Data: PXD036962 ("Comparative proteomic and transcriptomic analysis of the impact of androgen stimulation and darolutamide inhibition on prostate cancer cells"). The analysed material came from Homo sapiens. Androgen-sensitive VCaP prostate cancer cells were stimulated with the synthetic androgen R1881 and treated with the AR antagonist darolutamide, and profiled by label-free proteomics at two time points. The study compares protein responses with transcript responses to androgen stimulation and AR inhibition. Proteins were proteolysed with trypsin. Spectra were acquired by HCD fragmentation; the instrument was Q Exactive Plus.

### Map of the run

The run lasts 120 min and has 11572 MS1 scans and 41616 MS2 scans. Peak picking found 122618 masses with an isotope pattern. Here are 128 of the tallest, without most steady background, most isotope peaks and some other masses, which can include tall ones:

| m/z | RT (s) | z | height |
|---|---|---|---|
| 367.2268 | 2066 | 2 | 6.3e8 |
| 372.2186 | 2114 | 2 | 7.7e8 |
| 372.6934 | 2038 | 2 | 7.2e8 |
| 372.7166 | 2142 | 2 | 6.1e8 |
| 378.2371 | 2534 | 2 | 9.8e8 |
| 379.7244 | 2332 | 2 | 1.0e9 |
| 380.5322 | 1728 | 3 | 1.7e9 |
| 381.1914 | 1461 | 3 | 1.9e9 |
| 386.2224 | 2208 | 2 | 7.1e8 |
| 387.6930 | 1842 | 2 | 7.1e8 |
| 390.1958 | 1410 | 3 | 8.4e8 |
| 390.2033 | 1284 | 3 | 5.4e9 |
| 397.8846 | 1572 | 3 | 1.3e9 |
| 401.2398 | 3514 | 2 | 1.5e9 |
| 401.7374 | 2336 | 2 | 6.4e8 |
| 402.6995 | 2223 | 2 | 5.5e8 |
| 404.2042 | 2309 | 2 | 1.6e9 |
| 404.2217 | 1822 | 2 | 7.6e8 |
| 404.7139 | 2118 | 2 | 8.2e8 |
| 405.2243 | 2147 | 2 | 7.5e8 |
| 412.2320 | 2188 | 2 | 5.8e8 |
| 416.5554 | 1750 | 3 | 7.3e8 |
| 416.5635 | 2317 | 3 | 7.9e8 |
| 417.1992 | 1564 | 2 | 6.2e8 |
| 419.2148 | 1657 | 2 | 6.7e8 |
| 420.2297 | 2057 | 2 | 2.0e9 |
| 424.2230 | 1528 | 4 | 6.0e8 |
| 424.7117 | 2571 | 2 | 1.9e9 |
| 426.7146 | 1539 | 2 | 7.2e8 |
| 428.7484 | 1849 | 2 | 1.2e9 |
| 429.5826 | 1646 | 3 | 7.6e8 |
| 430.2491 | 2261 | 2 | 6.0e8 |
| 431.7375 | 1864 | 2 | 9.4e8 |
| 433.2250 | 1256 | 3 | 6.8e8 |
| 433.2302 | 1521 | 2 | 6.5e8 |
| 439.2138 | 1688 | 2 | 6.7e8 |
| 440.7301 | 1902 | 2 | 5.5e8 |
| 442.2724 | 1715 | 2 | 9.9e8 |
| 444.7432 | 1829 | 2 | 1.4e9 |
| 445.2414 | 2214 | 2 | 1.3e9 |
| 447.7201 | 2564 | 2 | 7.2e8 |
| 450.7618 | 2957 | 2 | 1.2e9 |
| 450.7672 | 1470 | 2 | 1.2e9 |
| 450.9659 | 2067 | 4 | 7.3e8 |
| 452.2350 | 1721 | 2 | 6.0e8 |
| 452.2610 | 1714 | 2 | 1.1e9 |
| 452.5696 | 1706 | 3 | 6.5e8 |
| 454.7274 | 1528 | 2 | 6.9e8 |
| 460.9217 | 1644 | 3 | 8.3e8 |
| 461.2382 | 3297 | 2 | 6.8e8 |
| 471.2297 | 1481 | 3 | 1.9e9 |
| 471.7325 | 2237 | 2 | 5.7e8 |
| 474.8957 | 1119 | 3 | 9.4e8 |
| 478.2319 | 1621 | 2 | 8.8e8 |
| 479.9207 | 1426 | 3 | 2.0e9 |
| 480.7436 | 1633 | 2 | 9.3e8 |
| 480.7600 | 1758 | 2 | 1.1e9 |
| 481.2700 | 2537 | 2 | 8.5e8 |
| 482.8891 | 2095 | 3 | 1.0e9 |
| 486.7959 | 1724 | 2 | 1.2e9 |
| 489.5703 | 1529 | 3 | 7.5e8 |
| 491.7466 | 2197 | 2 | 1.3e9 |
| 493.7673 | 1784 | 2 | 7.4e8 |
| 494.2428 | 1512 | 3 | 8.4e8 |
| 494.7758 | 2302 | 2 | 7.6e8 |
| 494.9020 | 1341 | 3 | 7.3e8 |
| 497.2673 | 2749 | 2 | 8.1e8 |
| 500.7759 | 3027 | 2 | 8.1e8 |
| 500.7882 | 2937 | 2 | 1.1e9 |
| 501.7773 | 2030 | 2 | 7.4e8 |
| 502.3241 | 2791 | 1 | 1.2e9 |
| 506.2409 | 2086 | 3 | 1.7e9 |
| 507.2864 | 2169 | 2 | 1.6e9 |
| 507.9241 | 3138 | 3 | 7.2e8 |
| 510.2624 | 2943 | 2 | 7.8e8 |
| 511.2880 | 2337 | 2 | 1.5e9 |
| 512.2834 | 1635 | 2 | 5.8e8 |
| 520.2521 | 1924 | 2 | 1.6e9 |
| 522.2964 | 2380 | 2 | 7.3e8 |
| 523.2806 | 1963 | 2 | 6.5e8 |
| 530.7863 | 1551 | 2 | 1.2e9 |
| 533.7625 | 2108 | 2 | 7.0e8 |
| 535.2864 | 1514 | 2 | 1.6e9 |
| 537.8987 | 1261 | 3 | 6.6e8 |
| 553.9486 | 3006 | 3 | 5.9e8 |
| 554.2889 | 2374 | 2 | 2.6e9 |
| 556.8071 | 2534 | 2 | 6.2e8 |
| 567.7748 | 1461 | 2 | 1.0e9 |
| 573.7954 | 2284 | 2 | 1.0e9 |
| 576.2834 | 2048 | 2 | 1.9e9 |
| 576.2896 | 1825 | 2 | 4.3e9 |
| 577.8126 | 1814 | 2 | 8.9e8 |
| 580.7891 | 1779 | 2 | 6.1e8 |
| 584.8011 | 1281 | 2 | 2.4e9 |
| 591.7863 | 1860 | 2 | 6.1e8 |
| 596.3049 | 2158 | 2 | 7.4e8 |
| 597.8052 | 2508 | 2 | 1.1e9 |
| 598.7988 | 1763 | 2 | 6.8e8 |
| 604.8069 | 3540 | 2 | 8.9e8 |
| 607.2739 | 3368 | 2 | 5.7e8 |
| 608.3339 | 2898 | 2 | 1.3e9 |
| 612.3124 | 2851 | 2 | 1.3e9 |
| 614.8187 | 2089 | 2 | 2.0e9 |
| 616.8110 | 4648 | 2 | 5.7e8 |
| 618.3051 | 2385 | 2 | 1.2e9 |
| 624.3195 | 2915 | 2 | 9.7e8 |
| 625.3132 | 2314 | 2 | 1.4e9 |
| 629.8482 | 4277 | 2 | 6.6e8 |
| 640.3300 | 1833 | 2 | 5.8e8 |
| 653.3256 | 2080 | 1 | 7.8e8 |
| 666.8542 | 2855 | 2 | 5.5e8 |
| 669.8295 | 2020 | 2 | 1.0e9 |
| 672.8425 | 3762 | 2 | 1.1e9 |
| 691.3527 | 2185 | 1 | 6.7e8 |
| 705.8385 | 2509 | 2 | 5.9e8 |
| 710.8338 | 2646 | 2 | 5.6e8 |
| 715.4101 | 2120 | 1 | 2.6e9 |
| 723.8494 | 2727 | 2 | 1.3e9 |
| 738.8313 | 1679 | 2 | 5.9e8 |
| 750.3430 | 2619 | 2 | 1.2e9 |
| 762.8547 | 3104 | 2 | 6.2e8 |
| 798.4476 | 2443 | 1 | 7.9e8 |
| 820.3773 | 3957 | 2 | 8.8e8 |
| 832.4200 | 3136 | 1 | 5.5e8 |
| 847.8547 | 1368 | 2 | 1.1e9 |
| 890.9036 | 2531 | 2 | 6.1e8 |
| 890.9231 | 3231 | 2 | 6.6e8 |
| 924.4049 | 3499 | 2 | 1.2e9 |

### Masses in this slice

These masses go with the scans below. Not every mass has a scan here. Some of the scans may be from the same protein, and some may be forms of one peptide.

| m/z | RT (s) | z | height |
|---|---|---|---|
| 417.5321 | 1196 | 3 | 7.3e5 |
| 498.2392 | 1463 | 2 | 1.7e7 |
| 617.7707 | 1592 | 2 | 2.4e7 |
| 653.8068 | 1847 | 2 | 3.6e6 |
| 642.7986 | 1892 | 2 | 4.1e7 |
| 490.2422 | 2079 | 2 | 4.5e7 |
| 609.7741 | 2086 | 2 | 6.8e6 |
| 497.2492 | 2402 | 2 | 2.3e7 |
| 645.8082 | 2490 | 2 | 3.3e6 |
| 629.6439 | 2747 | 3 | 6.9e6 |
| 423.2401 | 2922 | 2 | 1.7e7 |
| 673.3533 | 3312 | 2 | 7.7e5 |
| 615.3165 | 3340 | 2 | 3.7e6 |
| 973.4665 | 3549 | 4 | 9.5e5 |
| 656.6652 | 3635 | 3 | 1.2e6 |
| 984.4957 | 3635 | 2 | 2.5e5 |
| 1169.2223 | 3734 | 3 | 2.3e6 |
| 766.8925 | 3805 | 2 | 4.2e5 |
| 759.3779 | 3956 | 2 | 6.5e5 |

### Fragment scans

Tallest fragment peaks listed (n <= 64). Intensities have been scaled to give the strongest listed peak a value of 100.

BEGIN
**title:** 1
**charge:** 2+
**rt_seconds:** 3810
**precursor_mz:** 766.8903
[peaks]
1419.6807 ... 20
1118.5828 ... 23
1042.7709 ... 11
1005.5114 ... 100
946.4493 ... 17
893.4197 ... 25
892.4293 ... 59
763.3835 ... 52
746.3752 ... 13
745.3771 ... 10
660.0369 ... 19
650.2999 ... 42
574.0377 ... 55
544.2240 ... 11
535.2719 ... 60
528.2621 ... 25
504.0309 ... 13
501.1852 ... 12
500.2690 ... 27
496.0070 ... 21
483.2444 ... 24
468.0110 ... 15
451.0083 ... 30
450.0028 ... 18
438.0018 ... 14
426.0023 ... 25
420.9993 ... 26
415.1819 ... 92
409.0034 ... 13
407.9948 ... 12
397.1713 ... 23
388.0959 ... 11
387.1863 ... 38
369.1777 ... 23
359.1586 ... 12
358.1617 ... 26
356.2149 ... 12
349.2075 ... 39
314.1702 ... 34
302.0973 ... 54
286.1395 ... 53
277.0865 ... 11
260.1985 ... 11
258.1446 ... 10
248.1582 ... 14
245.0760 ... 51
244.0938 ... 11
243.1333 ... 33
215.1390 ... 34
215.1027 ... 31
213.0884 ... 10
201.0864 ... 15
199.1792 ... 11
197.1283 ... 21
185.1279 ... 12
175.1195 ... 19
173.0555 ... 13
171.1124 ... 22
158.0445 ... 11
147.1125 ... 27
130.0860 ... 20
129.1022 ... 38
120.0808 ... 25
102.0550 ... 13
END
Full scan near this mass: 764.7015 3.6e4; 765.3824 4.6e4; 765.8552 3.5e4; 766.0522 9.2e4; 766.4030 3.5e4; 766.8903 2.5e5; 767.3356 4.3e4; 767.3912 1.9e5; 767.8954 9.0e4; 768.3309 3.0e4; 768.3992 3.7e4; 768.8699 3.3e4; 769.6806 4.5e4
Rank 1: IGDEILEIN[+0.9840]GETTK [firm, 99%]
Peak identities:
ion	m/z
y1	147.1125
y2	248.1582
y3	349.2075
y5	535.2719
y6	650.2999
y7	763.3835
y8	892.4293
y9	1005.5114
y10	1118.5828
y13	1419.6807
b2	171.1124
b3	286.1395
b4	415.1819
b5	528.2621
y1-H2O	129.1022
y1-NH3	130.0860
y7-H2O	745.3771
b4-H2O	397.1713
a3	258.1446
a4	387.1863
a5	500.2690
GD internal	173.0555
EI-CO internal	215.1390
EI internal	243.1333
DE internal	245.0760
GDE internal	302.0973
EIL internal	356.2149
DEI internal	358.1617
imm(E)	102.0550

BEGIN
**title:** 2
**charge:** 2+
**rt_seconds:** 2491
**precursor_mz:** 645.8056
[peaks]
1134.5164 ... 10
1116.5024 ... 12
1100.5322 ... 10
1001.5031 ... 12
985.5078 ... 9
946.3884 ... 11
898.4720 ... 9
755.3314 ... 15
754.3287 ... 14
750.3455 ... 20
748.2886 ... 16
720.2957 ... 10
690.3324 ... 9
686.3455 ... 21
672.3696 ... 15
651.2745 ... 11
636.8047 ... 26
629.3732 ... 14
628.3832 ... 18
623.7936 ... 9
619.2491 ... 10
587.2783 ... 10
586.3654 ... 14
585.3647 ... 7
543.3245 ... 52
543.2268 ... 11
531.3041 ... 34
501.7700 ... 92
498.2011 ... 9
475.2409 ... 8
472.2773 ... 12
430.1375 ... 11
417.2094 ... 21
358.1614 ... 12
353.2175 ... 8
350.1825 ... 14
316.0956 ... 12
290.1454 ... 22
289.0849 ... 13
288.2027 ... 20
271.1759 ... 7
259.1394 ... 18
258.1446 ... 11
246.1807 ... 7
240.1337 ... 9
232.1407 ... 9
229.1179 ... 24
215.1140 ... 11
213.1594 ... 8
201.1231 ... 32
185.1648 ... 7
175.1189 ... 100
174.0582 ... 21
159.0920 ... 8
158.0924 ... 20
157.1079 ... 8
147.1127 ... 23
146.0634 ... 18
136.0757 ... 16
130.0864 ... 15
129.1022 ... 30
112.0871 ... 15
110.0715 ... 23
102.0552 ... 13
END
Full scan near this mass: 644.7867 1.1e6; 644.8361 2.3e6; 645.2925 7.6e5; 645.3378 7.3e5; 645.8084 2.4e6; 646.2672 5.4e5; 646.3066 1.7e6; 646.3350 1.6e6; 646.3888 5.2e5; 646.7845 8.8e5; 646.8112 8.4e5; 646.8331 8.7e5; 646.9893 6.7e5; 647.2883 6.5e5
Rank 1: [+42.0106]-MDSSREPTLGR [good, 90%]
Peak identities:
ion	m/z
y1	175.1189
y2	232.1407
y5	543.3245
y6	672.3696
y9(2+)	501.7700
b1	174.0582
b2	289.0849
b5	619.2491
b6	748.2886
b8	946.3884
b10	1116.5024
y1-H2O	157.1079
y1-NH3	158.0924
y2-NH3	215.1140
y8-NH3	898.4720
y9-NH3	985.5078
y10-NH3	1100.5322
a1	146.0634
a6	720.2957
precursor-H2O(2+)	636.8047
imm(E)	102.0552
imm(R-NH3)	112.0871

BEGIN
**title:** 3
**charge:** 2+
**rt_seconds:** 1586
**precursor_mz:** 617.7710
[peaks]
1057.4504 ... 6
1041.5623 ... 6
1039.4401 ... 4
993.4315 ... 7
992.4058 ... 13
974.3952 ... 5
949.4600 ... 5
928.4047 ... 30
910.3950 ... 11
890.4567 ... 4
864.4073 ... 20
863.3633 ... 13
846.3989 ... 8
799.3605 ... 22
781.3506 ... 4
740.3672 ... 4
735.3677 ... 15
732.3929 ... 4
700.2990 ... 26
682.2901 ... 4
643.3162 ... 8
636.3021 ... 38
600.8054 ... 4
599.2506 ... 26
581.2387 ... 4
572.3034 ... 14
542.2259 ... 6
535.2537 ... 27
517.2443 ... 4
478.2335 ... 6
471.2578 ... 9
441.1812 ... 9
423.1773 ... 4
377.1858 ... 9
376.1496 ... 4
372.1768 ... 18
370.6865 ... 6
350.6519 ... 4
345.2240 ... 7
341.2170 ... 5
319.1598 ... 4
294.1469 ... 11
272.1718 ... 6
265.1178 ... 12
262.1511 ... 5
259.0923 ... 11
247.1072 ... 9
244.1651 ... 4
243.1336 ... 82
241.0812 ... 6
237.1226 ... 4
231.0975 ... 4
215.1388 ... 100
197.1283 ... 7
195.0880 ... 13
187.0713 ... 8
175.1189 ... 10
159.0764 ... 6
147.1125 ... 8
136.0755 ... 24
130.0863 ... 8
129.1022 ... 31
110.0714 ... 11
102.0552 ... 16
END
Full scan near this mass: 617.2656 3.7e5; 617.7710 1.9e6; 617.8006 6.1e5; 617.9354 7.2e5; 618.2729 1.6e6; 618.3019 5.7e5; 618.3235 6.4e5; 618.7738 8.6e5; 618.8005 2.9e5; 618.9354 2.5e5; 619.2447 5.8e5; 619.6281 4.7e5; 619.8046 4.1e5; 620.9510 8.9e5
Rank 1: LEEYTGTM[+15.9949]M[+15.9949]K [firm, 99%]
Peak identities:
ion	m/z
y1	147.1125
y2	294.1469
y3	441.1812
y4	542.2259
y5	599.2506
y6	700.2990
y6(2+)	350.6519
y7	863.3633
y8	992.4058
b2	243.1336
b3	372.1768
y1-H2O	129.1022
y1-NH3	130.0863
y3-CH4SO	377.1858
y4-CH4SO	478.2335
y5-CH4SO	535.2537
y5-H2O	581.2387
y6-CH4SO	636.3021
y6-H2O	682.2901
y7-CH4SO	799.3605
y7-H2O(2+)	423.1773
y8-CH4SO	928.4047
y8-H2O	974.3952
y9-CH4SO	1057.4504
a2	215.1388
TG internal	159.0764
EE-CO internal	231.0975
YT-CO internal	237.1226
EE-H2O internal	241.0812
YT-H2O internal	247.1072
EE internal	259.0923
YT internal	265.1178
imm(E)	102.0552
imm(Y)	136.0755

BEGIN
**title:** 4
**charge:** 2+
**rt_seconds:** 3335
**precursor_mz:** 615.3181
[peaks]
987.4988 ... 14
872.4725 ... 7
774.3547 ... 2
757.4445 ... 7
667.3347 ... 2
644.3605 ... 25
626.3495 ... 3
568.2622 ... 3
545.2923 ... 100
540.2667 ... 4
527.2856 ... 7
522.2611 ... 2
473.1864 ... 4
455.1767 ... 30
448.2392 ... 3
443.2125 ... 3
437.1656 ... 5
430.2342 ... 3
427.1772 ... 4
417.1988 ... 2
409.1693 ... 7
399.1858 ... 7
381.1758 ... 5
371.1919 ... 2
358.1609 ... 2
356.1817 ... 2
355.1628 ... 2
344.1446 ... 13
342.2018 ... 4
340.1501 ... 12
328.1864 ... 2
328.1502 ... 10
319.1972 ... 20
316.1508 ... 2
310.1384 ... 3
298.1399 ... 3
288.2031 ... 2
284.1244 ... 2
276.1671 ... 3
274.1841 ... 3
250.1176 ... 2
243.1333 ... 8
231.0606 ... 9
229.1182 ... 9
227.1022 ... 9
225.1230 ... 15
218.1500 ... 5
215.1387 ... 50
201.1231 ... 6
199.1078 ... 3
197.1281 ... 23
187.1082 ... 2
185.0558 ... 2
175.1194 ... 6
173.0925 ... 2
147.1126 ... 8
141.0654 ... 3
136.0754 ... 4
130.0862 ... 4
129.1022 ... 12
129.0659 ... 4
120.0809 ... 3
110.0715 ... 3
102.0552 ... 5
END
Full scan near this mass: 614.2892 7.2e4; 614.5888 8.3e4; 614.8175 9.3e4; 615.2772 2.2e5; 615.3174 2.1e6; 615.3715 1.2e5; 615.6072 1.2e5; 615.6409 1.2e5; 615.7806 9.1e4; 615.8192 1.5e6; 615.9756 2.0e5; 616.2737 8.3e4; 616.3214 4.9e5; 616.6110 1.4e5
Rank 1: ELDDLVPETAK [firm, 99%]
Peak identities:
ion	m/z
y1	147.1126
y2	218.1500
y3	319.1972
y4	448.2392
y5	545.2923
y6	644.3605
y7	757.4445
y8	872.4725
y9	987.4988
b2	243.1333
b3	358.1609
b4	473.1864
y1-H2O	129.1022
y1-NH3	130.0862
y2-NH3	201.1231
y5-H2O	527.2856
y6-H2O	626.3495
b2-H2O	225.1230
b3-H2O	340.1501
b4-H2O	455.1767
b5-H2O	568.2622
b6-H2O	667.3347
a1	102.0552
a2	215.1387
TA internal	173.0925
VP internal	197.1281
PE-CO internal	199.1078
PE internal	227.1022
LD internal	229.1182
DD internal	231.0606
PET-H2O internal	310.1384
PET internal	328.1502
DLV internal	328.1864
LDD internal	344.1446
PETA internal	399.1858
DDLV internal	443.2125

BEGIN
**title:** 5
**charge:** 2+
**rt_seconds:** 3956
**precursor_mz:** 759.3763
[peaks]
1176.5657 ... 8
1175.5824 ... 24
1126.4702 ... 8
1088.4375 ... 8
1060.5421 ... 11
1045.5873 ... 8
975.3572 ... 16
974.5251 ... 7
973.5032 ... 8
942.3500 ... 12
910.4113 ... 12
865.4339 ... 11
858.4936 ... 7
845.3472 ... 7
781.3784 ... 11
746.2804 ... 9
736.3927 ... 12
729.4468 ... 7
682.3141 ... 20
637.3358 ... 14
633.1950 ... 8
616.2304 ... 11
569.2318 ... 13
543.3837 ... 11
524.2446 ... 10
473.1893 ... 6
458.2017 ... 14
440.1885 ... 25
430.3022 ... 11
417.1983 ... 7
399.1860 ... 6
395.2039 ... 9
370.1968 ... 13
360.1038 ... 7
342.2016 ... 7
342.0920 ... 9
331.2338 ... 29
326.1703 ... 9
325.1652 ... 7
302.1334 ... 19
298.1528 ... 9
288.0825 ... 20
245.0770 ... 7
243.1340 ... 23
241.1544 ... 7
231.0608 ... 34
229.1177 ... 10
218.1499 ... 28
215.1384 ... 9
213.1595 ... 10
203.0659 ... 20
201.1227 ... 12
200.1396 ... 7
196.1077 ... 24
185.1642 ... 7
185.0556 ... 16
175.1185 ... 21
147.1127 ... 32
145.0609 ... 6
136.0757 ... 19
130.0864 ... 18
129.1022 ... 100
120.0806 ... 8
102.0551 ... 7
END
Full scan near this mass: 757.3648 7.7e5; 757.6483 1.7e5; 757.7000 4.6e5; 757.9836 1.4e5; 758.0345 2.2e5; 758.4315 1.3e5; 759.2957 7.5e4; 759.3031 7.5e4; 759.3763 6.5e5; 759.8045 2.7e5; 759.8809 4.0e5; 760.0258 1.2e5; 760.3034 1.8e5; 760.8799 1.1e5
Rank 1: [+27.9949]-WKDSDEADLVLAK [good, 90%]
Peak identities:
ion	m/z
y1	147.1127
y2	218.1499
y3	331.2338
y4	430.3022
y5	543.3837
y7	729.4468
y8	858.4936
y9	973.5032
y10	1060.5421
y11	1175.5824
b3	458.2017
b8	975.3572
b9	1088.4375
y1-H2O	129.1022
y1-NH3	130.0864
y2-H2O	200.1396
y2-NH3	201.1227
b2-H2O	325.1652
b3-H2O	440.1885
imm(E)	102.0551

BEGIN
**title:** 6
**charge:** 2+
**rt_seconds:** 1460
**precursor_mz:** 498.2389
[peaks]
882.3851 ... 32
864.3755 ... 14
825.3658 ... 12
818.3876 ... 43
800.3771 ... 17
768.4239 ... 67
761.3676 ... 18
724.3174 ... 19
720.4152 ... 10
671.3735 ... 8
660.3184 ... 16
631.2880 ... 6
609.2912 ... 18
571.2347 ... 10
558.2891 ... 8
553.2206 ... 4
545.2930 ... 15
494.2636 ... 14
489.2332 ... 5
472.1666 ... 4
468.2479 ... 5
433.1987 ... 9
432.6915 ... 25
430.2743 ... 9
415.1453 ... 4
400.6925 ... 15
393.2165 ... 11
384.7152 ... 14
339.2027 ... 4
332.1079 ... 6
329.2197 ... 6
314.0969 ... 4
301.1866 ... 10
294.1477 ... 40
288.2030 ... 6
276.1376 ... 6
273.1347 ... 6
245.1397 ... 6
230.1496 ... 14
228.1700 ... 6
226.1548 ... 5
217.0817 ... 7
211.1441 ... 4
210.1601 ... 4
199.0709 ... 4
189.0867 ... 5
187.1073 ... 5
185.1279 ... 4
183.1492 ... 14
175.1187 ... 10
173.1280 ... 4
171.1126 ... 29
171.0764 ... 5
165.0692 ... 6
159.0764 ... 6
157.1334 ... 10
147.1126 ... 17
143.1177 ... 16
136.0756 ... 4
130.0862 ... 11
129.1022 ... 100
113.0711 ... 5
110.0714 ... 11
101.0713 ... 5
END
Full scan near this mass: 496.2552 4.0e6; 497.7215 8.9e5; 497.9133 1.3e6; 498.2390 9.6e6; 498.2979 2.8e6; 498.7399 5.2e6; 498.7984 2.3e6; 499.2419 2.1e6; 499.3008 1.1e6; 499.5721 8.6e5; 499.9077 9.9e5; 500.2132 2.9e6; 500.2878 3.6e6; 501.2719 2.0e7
Rank 1: LGTDDTVM[+15.9949]K [firm, 99%]
Peak identities:
ion	m/z
y1	147.1126
y2	294.1477
y3	393.2165
y4	494.2636
y5	609.2912
y6	724.3174
y7	825.3658
y8	882.3851
b2	171.1126
y1-H2O	129.1022
y1-NH3	130.0862
y2-CH4SO	230.1496
y2-H2O	276.1376
y3-CH4SO	329.2197
y5-CH4SO	545.2930
y6-CH4SO	660.3184
y7-CH4SO	761.3676
y8-CH4SO	818.3876
y8-H2O	864.3755
y8-H2O(2+)	432.6915
a2	143.1177
precursor-H2O(2+)	489.2332
TDD-H2O internal	314.0969
TDD internal	332.1079

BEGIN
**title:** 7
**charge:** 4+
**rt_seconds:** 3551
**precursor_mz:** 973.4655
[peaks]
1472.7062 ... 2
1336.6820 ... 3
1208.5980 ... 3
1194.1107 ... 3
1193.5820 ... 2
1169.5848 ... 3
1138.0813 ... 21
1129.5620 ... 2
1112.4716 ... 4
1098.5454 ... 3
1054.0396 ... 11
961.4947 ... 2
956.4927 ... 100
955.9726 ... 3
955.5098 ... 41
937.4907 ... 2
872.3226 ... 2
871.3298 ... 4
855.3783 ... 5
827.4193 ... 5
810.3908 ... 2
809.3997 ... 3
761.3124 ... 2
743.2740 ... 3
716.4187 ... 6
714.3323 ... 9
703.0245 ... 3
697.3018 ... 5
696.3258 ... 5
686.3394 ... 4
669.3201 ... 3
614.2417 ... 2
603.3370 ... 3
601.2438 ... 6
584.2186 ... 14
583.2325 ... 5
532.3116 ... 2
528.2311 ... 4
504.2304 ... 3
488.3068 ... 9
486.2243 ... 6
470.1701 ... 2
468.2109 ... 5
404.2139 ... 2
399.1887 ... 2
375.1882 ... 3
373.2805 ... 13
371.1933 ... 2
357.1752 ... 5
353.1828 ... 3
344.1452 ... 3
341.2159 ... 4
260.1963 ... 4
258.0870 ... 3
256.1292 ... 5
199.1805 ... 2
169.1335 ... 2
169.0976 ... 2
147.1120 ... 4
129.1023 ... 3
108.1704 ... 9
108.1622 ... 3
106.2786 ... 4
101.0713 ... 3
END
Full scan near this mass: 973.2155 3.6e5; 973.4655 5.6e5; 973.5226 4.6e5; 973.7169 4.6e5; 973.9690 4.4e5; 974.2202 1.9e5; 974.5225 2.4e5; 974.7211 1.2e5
Rank 1: SSVTEPC[+57.0215]PDSGEQLQPAPVLQEEELAHETAQKGEAK as its M+1 isotope [good, 85%]
Peak identities:
ion	m/z
y1	147.1120
y4	404.2139
y5	532.3116
y9	961.4947
y10	1098.5454
y11	1169.5848
y17(2+)	955.9726
y19(2+)	1054.0396
y19(3+)	703.0245
y21(2+)	1138.0813
y31(3+)	1129.5620
b4	375.1882
b5	504.2304
b7	761.3124
y1-H2O	129.1023
y22-NH3(2+)	1193.5820
b3-H2O	256.1292
b4-H2O	357.1752
b5-H2O	486.2243
imm(Q)	101.0713

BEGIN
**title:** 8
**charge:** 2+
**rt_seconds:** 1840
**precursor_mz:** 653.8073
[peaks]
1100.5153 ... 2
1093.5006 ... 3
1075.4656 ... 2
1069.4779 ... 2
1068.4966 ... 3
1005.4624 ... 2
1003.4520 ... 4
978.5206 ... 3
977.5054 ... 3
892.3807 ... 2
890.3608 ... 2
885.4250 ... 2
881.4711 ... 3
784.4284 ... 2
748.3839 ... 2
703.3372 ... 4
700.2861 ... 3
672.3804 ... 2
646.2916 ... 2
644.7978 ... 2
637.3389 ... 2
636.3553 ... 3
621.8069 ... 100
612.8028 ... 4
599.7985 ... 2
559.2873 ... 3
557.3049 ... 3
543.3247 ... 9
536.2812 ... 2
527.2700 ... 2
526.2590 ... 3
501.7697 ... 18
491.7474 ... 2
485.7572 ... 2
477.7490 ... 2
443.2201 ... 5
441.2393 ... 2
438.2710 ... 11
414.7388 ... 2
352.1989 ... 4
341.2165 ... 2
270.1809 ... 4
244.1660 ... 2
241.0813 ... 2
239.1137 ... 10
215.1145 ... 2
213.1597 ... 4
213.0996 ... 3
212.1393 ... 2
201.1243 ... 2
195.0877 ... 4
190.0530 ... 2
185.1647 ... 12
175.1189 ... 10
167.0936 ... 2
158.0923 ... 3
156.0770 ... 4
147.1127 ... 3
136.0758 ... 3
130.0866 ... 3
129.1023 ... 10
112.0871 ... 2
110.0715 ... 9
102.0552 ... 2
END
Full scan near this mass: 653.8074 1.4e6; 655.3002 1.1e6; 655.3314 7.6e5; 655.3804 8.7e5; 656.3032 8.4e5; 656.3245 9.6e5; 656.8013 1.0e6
Relative to scan 2, the neutral mass is about 16.00 Da heavier. Shared peaks include that scan's y1, y5 and y9(2+).
Rank 1: [+42.0106]-M[+15.9949]DSSREPTLGR [firm, 99%]
Peak identities:
ion	m/z
y1	175.1189
y5	543.3247
y7(2+)	414.7388
y9(2+)	501.7697
y10(2+)	559.2873
b1	190.0530
b9	1075.4656
y1-NH3	158.0923
y2-NH3	215.1145
b2-CH4SO	241.0813
b6-CH4SO	700.2861
b10-CH4SO	1068.4966
precursor-CH4SO(2+)	621.8069
precursor-H2O(2+)	644.7978
imm(E)	102.0552
imm(R-NH3)	112.0871

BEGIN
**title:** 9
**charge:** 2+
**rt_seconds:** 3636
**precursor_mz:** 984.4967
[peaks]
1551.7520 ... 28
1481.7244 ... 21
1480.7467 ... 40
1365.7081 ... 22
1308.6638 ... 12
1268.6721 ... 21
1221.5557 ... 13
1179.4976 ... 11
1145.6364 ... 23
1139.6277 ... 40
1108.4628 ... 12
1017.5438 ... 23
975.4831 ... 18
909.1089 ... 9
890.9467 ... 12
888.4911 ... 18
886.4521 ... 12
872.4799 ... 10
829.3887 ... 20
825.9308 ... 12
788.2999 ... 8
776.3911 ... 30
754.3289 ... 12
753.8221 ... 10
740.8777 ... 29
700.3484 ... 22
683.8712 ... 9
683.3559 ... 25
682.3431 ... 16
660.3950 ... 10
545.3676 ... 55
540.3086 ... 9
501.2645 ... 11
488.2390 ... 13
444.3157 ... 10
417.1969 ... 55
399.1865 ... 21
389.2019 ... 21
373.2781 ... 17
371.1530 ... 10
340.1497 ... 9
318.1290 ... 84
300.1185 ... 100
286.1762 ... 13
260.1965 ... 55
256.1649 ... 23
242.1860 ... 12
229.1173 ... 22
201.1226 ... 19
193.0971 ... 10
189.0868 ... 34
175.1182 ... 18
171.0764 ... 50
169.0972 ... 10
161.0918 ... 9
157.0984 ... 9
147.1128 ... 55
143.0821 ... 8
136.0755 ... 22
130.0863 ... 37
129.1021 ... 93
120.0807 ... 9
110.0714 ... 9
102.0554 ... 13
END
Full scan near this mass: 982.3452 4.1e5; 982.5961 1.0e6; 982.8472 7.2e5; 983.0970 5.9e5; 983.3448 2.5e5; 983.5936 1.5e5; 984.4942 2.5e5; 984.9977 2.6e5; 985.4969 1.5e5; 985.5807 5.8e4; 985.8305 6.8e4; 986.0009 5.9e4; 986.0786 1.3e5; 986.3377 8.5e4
Rank 1: STEVAN[+0.9840]GYKEDIDTALLK [firm, 99%]
Peak identities:
ion	m/z
y1	147.1128
y2	260.1965
y3	373.2781
y4	444.3157
y5	545.3676
y6	660.3950
y8	888.4911
y9	1017.5438
y10	1145.6364
y12	1365.7081
y12(2+)	683.3559
y13	1480.7467
y13(2+)	740.8777
y14(2+)	776.3911
y15(2+)	825.9308
b2	189.0868
b3	318.1290
b4	417.1969
b5	488.2390
y1-H2O	129.1021
y1-NH3	130.0863
y2-H2O	242.1860
b2-H2O	171.0764
b3-H2O	300.1185
b4-H2O	399.1865
b14-H2O(2+)	753.8221
b14-NH3(2+)	754.3289
a2	161.0918
a4	389.2019
precursor-H2O(2+)	975.4831
EV-CO internal	201.1226
EV internal	229.1173
TAL internal	286.1762
imm(E)	102.0554
imm(Y)	136.0755

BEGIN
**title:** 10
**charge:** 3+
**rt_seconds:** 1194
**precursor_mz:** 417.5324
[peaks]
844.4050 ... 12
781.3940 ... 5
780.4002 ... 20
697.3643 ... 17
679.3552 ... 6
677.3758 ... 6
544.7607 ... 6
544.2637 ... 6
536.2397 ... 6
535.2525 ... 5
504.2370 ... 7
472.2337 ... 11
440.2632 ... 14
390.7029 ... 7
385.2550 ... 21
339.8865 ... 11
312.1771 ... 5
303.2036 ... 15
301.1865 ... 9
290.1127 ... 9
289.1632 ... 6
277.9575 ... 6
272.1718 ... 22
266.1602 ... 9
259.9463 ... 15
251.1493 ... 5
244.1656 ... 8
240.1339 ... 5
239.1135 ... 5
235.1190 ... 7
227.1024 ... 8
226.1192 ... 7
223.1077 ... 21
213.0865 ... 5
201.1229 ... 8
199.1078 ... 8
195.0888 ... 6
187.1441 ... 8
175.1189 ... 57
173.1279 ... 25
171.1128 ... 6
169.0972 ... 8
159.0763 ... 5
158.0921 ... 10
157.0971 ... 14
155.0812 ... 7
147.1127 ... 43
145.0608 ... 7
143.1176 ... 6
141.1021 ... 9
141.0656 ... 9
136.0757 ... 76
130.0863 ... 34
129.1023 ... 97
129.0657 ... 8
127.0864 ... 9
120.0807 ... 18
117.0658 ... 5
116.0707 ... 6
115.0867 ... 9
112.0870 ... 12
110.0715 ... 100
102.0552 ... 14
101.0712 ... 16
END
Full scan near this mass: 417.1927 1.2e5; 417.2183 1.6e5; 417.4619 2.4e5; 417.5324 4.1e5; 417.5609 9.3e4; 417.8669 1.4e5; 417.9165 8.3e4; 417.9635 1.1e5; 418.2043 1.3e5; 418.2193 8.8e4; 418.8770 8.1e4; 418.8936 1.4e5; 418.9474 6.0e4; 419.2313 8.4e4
Rank 1: VGSYM[+15.9949]EQHGVK [firm, 99%]
Peak identities:
ion	m/z
y1	147.1127
y3	303.2036
y4	440.2632
y6	697.3643
y7	844.4050
y8(2+)	504.2370
b2	157.0971
y1-NH3	130.0863
y6-H2O	679.3552
y7-CH4SO	780.4002
y8-CH4SO(2+)	472.2337
b3-H2O	226.1192
a2	129.1023
GS-CO internal	117.0658
GS internal	145.0608
HG internal	195.0888
imm(Q)	101.0712
imm(E)	102.0552
imm(H)	110.0715
imm(Y)	136.0757

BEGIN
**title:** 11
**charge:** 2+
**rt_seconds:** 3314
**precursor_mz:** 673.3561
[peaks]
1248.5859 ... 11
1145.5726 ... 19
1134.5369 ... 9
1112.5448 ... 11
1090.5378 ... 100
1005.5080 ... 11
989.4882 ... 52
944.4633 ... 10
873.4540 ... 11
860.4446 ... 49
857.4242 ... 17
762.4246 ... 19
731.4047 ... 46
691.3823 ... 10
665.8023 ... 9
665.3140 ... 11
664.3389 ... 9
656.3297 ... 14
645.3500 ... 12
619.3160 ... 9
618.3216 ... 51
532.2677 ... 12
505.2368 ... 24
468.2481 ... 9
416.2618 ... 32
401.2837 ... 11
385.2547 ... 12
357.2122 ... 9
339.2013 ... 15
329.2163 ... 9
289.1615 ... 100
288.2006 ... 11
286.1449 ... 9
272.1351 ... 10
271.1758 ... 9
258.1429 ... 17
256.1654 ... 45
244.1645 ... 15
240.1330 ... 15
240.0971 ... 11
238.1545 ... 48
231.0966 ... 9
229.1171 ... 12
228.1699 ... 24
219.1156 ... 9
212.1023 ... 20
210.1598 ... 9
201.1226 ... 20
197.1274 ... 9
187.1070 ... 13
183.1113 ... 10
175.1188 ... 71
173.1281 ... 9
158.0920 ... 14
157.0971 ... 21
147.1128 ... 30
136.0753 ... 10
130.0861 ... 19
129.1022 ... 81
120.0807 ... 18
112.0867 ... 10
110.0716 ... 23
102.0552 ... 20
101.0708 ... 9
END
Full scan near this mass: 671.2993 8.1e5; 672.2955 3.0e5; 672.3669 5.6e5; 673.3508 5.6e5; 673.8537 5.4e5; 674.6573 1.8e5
Rank 1: [+27.9949]-KVTEELLTDNR [good, 85%]
Peak identities:
ion	m/z
y1	175.1188
y2	289.1615
y4	505.2368
y5	618.3216
y6	731.4047
y7	860.4446
y8	989.4882
y9	1090.5378
b1	157.0971
b2	256.1654
b3	357.2122
y1-NH3	158.0920
y2-NH3	272.1351
b2-H2O	238.1545
b3-H2O	339.2013
b4-H2O	468.2481
a1	129.1022
a2	228.1699
a3	329.2163
VT-CO internal	173.1281
VT-H2O internal	183.1113
VT internal	201.1226
TE internal	231.0966
imm(E)	102.0552
imm(R-NH3)	112.0867

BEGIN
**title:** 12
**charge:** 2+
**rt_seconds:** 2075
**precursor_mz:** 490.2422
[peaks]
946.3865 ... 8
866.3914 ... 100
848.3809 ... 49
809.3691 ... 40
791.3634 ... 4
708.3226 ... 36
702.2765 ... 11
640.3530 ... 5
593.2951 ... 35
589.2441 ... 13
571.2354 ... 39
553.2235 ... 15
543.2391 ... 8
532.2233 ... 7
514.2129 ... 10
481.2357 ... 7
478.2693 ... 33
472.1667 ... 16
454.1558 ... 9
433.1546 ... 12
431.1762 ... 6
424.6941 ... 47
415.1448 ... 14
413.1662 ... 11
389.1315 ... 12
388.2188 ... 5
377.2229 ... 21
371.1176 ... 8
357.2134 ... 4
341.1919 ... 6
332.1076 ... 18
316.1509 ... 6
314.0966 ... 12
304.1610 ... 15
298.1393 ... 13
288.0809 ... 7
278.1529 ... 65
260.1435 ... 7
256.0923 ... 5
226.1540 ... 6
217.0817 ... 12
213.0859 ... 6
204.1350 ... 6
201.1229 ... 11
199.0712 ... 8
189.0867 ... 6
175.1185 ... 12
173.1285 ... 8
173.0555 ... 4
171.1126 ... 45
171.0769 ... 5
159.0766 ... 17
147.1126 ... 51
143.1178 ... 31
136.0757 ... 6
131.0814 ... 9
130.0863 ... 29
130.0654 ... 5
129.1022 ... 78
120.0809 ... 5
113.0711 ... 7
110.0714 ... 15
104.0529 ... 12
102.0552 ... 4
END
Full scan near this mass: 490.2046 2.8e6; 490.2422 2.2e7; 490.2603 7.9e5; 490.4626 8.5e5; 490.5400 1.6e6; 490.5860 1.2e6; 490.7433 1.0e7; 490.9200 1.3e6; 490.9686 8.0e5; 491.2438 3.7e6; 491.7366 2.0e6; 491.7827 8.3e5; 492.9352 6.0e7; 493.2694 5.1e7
Relative to scan 6, this peptide measures about 15.99 Da lighter. Recurring here: scan 6's b2 and y1. Moved by the same mass: scan 6's y2 to 278.1529, y3 to 377.2229, y4 to 478.2693, y5 to 593.2951, y6 to 708.3226.
Rank 1: LGTDDTVMK [firm, 99%]
Peak identities:
ion	m/z
y1	147.1126
y2	278.1529
y3	377.2229
y4	478.2693
y5	593.2951
y6	708.3226
y7	809.3691
y8	866.3914
b2	171.1126
y1-H2O	129.1022
y1-NH3	130.0863
y2-H2O	260.1435
y7-H2O	791.3634
y8-H2O	848.3809
y8-H2O(2+)	424.6941
a2	143.1178
precursor-H2O(2+)	481.2357
GT-CO internal	131.0814
GT internal	159.0766
TV-CO internal	173.1285
TD-CO internal	189.0867
TD-H2O internal	199.0712
TV internal	201.1229
TD internal	217.0817
DTV-H2O internal	298.1393
TDD-H2O internal	314.0966
DTV internal	316.1509
TDD internal	332.1076
GTDD internal	389.1315
DDTV internal	431.1762
TDDT internal	433.1546
imm(M)	104.0529

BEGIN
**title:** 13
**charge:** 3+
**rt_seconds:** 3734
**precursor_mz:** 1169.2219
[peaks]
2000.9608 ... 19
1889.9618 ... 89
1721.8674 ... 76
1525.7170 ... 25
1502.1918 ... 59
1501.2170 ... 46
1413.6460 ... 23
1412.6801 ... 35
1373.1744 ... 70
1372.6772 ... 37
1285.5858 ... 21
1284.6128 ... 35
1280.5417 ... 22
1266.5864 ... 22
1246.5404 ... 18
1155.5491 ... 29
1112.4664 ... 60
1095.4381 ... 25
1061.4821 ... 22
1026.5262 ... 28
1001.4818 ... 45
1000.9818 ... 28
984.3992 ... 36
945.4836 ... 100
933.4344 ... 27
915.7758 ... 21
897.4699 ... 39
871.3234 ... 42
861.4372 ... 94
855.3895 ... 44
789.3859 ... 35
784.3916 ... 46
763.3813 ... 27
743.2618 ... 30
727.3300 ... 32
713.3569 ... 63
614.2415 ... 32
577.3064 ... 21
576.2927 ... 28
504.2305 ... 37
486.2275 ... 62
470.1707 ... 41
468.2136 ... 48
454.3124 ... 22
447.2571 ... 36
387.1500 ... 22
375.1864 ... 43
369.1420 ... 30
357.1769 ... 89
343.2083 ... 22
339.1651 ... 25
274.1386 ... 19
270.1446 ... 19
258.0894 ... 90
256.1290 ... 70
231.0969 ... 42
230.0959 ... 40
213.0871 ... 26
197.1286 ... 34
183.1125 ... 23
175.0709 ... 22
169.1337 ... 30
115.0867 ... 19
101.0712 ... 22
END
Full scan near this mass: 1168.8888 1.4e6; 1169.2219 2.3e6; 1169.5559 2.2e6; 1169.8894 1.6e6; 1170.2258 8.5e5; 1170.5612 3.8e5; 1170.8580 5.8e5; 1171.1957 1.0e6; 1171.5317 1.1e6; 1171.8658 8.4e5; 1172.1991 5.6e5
Rank 1: SSVTEPC[+57.0215]PDSGEQLQPAPVLQEEELAHETAQK as its M+1 isotope [firm, 99%]
Peak identities:
ion	m/z
y4	447.2571
y5	576.2927
y6	713.3569
y6(2+)	357.1769
y7	784.3916
y8	897.4699
y9	1026.5262
y10	1155.5491
y11	1284.6128
y12	1412.6801
y13(2+)	763.3813
y15	1721.8674
y15(2+)	861.4372
y17	1889.9618
y17(2+)	945.4836
y25(2+)	1372.6772
y27(2+)	1501.2170
b2	175.0709
b3	274.1386
b4	375.1864
b5	504.2305
y11-H2O	1266.5864
y18-NH3	2000.9608
y18-NH3(2+)	1000.9818
b3-H2O	256.1290
b5-H2O	486.2275
PV-CO internal	169.1337
PV internal	197.1286
PD internal	213.0871
PC[+57.0215]-CO internal	230.0959
TE internal	231.0969
PC[+57.0215] internal	258.0894
QEE-H2O internal	369.1420
QEE internal	387.1500
PC[+57.0215]PD internal	470.1707
PDSGEQ internal	614.2415
imm(Q)	101.0712
y18-NH3(2+) M+1	1001.4818
y25(2+) M+1	1373.1744

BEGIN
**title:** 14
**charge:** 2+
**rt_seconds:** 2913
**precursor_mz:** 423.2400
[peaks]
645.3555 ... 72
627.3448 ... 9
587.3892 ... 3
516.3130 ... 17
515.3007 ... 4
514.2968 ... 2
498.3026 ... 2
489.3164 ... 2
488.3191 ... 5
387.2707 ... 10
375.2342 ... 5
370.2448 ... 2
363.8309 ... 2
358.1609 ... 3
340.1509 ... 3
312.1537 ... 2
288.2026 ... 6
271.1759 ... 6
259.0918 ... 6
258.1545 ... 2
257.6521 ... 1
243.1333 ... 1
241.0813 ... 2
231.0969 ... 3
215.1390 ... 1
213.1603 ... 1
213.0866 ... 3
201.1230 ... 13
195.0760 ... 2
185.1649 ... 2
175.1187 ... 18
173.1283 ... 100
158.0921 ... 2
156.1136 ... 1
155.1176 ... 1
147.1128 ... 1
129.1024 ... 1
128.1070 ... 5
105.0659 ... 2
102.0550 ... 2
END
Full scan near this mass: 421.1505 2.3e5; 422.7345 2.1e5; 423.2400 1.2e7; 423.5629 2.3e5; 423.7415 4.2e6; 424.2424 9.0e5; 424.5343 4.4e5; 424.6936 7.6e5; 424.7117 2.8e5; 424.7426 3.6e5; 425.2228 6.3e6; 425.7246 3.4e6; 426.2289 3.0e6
Rank 1: SLEEVLR [good, 85%]; else SIEEVLR [speculative, 15%]
I/L variants: identical fragment masses.
Peak identities, assuming the first:
ion	m/z
y1	175.1187
y2	288.2026
y3	387.2707
y4	516.3130
y5	645.3555
b2	201.1230
y1-NH3	158.0921
y2-NH3	271.1759
y3-NH3	370.2448
y4-H2O	498.3026
y5-H2O	627.3448
b3-H2O	312.1537
a2	173.1283
VL-CO internal	185.1649
VL internal	213.1603
LE-CO internal	215.1390
EE-CO internal	231.0969
EE-H2O internal	241.0813
LE internal	243.1333
EE internal	259.0918
EEV-H2O internal	340.1509
EEV internal	358.1609
imm(E)	102.0550

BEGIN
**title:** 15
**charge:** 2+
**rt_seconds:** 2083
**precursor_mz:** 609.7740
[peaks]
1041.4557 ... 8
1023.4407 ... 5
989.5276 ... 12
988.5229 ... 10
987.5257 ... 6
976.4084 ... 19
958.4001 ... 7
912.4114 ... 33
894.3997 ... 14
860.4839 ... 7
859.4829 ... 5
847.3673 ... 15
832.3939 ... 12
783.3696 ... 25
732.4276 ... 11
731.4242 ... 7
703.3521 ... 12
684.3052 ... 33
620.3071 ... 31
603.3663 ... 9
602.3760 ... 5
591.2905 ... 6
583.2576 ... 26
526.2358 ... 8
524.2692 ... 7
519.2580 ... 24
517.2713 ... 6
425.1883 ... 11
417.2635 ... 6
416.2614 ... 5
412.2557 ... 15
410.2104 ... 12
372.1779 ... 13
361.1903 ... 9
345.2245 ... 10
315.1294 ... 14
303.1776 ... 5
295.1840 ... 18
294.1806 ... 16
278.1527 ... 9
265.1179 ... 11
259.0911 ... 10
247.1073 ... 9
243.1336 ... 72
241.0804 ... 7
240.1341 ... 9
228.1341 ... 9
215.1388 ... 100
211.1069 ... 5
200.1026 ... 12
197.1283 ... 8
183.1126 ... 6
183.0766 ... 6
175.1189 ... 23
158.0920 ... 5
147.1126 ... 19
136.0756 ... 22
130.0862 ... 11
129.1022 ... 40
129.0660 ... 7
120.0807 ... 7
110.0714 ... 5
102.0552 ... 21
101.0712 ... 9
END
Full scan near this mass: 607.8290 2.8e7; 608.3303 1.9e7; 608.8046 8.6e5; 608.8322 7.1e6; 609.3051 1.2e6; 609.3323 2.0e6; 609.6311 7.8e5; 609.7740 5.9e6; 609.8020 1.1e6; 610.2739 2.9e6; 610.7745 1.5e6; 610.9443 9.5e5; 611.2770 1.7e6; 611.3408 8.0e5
Compared with scan 3, this peptide measures about 15.99 Da lighter. The peaks in common include scan 3's b2, b3 and y1. Moved by the same mass: scan 3's y2 to 278.1527, y3 to 425.1883, y4 to 526.2358, y5 to 583.2576, y6 to 684.3052.
Rank 1: LEEYTGTM[+15.9949]MK [good, 90%]; else LEEYTGTMM[+15.9949]K [speculative, 5%]
The site of the modification is ambiguous.
Peak identities, assuming the first:
ion	m/z
y1	147.1126
y2	278.1527
y3	425.1883
y4	526.2358
y5	583.2576
y6	684.3052
y7	847.3673
y8	976.4084
b2	243.1336
b3	372.1779
y1-H2O	129.1022
y1-NH3	130.0862
y3-CH4SO	361.1903
y5-CH4SO	519.2580
y6-CH4SO	620.3071
y7-CH4SO	783.3696
y8-CH4SO	912.4114
y8-H2O	958.4001
y9-CH4SO	1041.4557
a2	215.1388
imm(E)	102.0552
imm(Y)	136.0756

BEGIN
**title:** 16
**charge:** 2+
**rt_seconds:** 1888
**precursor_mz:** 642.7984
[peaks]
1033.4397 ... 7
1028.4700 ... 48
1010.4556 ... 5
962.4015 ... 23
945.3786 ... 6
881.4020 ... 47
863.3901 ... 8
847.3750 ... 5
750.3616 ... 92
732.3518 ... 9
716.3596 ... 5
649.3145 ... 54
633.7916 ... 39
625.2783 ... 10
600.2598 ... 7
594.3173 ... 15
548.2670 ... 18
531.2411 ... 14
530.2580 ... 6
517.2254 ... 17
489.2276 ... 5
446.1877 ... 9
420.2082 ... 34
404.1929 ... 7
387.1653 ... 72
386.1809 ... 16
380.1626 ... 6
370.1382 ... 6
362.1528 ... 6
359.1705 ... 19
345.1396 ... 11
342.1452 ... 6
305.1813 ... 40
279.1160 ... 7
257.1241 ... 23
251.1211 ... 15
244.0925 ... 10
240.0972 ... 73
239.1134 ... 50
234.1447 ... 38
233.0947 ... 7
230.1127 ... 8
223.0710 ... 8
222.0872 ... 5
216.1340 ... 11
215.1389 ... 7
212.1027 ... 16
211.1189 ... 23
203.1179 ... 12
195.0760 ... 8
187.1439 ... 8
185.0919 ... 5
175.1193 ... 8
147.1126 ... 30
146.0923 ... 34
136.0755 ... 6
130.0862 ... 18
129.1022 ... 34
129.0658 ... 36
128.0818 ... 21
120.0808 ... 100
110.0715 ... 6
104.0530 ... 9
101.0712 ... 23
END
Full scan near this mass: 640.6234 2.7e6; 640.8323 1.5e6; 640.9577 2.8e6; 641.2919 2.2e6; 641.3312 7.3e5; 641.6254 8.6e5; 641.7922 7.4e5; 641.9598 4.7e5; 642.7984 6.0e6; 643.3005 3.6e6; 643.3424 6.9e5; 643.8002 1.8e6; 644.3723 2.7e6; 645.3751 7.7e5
Rank 1: QQFMTTQDASK [firm, 99%]
Peak identities:
ion	m/z
y1	147.1126
y2	234.1447
y3	305.1813
y4	420.2082
y5	548.2670
y6	649.3145
y7	750.3616
y8	881.4020
y9	1028.4700
b2	257.1241
b3	404.1929
y1-H2O	129.1022
y1-NH3	130.0862
y2-H2O	216.1340
y5-H2O	530.2580
y5-NH3	531.2411
y7-H2O	732.3518
y8-H2O	863.3901
y9-H2O	1010.4556
b2-H2O	239.1134
b2-NH3	240.0972
b3-H2O	386.1809
b3-NH3	387.1653
b4-H2O	517.2254
b7-H2O	847.3750
b8-H2O	962.4015
b9-H2O	1033.4397
a1	101.0712
precursor-H2O(2+)	633.7916
TQ-H2O internal	212.1027
TQ internal	230.1127
MT internal	233.0947
QD internal	244.0925
FM-CO internal	251.1211
FM internal	279.1160
TQD internal	345.1396
FMT-H2O internal	362.1528
FMT internal	380.1626
TTQD internal	446.1877
imm(M)	104.0530
imm(F)	120.0808

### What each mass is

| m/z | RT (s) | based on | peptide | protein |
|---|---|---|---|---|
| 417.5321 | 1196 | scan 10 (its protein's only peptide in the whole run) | VGSYM[+15.9949]EQHGVK | TXNRD3 (rests on one peptide) |
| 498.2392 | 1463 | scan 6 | LGTDDTVM[+15.9949]K | SCGN |
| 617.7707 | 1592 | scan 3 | LEEYTGTM[+15.9949]M[+15.9949]K | SCGN |
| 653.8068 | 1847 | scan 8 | [+42.0106]-M[+15.9949]DSSREPTLGR | SCGN |
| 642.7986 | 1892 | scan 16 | QQFMTTQDASK | SCGN |
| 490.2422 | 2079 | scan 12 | LGTDDTVMK | SCGN |
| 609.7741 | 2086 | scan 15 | LEEYTGTM[+15.9949]MK (site uncertain) | SCGN |
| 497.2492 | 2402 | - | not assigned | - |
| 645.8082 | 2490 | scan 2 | [+42.0106]-MDSSREPTLGR | SCGN |
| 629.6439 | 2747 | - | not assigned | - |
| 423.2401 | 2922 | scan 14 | SLEEVLR | CEBPZ (or a close relative) |
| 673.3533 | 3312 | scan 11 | [+27.9949]-KVTEELLTDNR | SRP68 |
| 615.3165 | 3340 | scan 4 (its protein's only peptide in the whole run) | ELDDLVPETAK | SMARCC2 (rests on one peptide) |
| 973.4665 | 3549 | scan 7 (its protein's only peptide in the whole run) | SSVTEPC[+57.0215]PDSGEQLQPAPVLQEEELAHETAQKGEAK as its M+1 isotope | KMT5B (rests on one peptide) |
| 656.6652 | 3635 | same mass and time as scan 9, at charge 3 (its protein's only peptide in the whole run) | STEVAN[+0.9840]GYKEDIDTALLK | TGFBRAP1 (rests on one peptide) |
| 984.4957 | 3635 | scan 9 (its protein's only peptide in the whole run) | STEVAN[+0.9840]GYKEDIDTALLK | TGFBRAP1 (rests on one peptide) |
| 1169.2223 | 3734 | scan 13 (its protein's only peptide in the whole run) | SSVTEPC[+57.0215]PDSGEQLQPAPVLQEEELAHETAQK as its M+1 isotope | KMT5B (rests on one peptide) |
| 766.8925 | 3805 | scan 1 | IGDEILEIN[+0.9840]GETTK | MAGI1 |
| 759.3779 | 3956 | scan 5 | [+27.9949]-WKDSDEADLVLAK | CBX3 |

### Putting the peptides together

- Scans 2, 3, 6, 8, 12, 15 and 16: 4 peptides of Secretagogin (SCGN, O76038). These scans cover residues 1-11, 48-56, 64-74 and 150-159 of its 276 residues.
- Scans 7 and 13: 2 peptides of Histone-lysine N-methyltransferase KMT5B (KMT5B, Q4FZB7). These scans cover residues 566-601 of its 885 residues.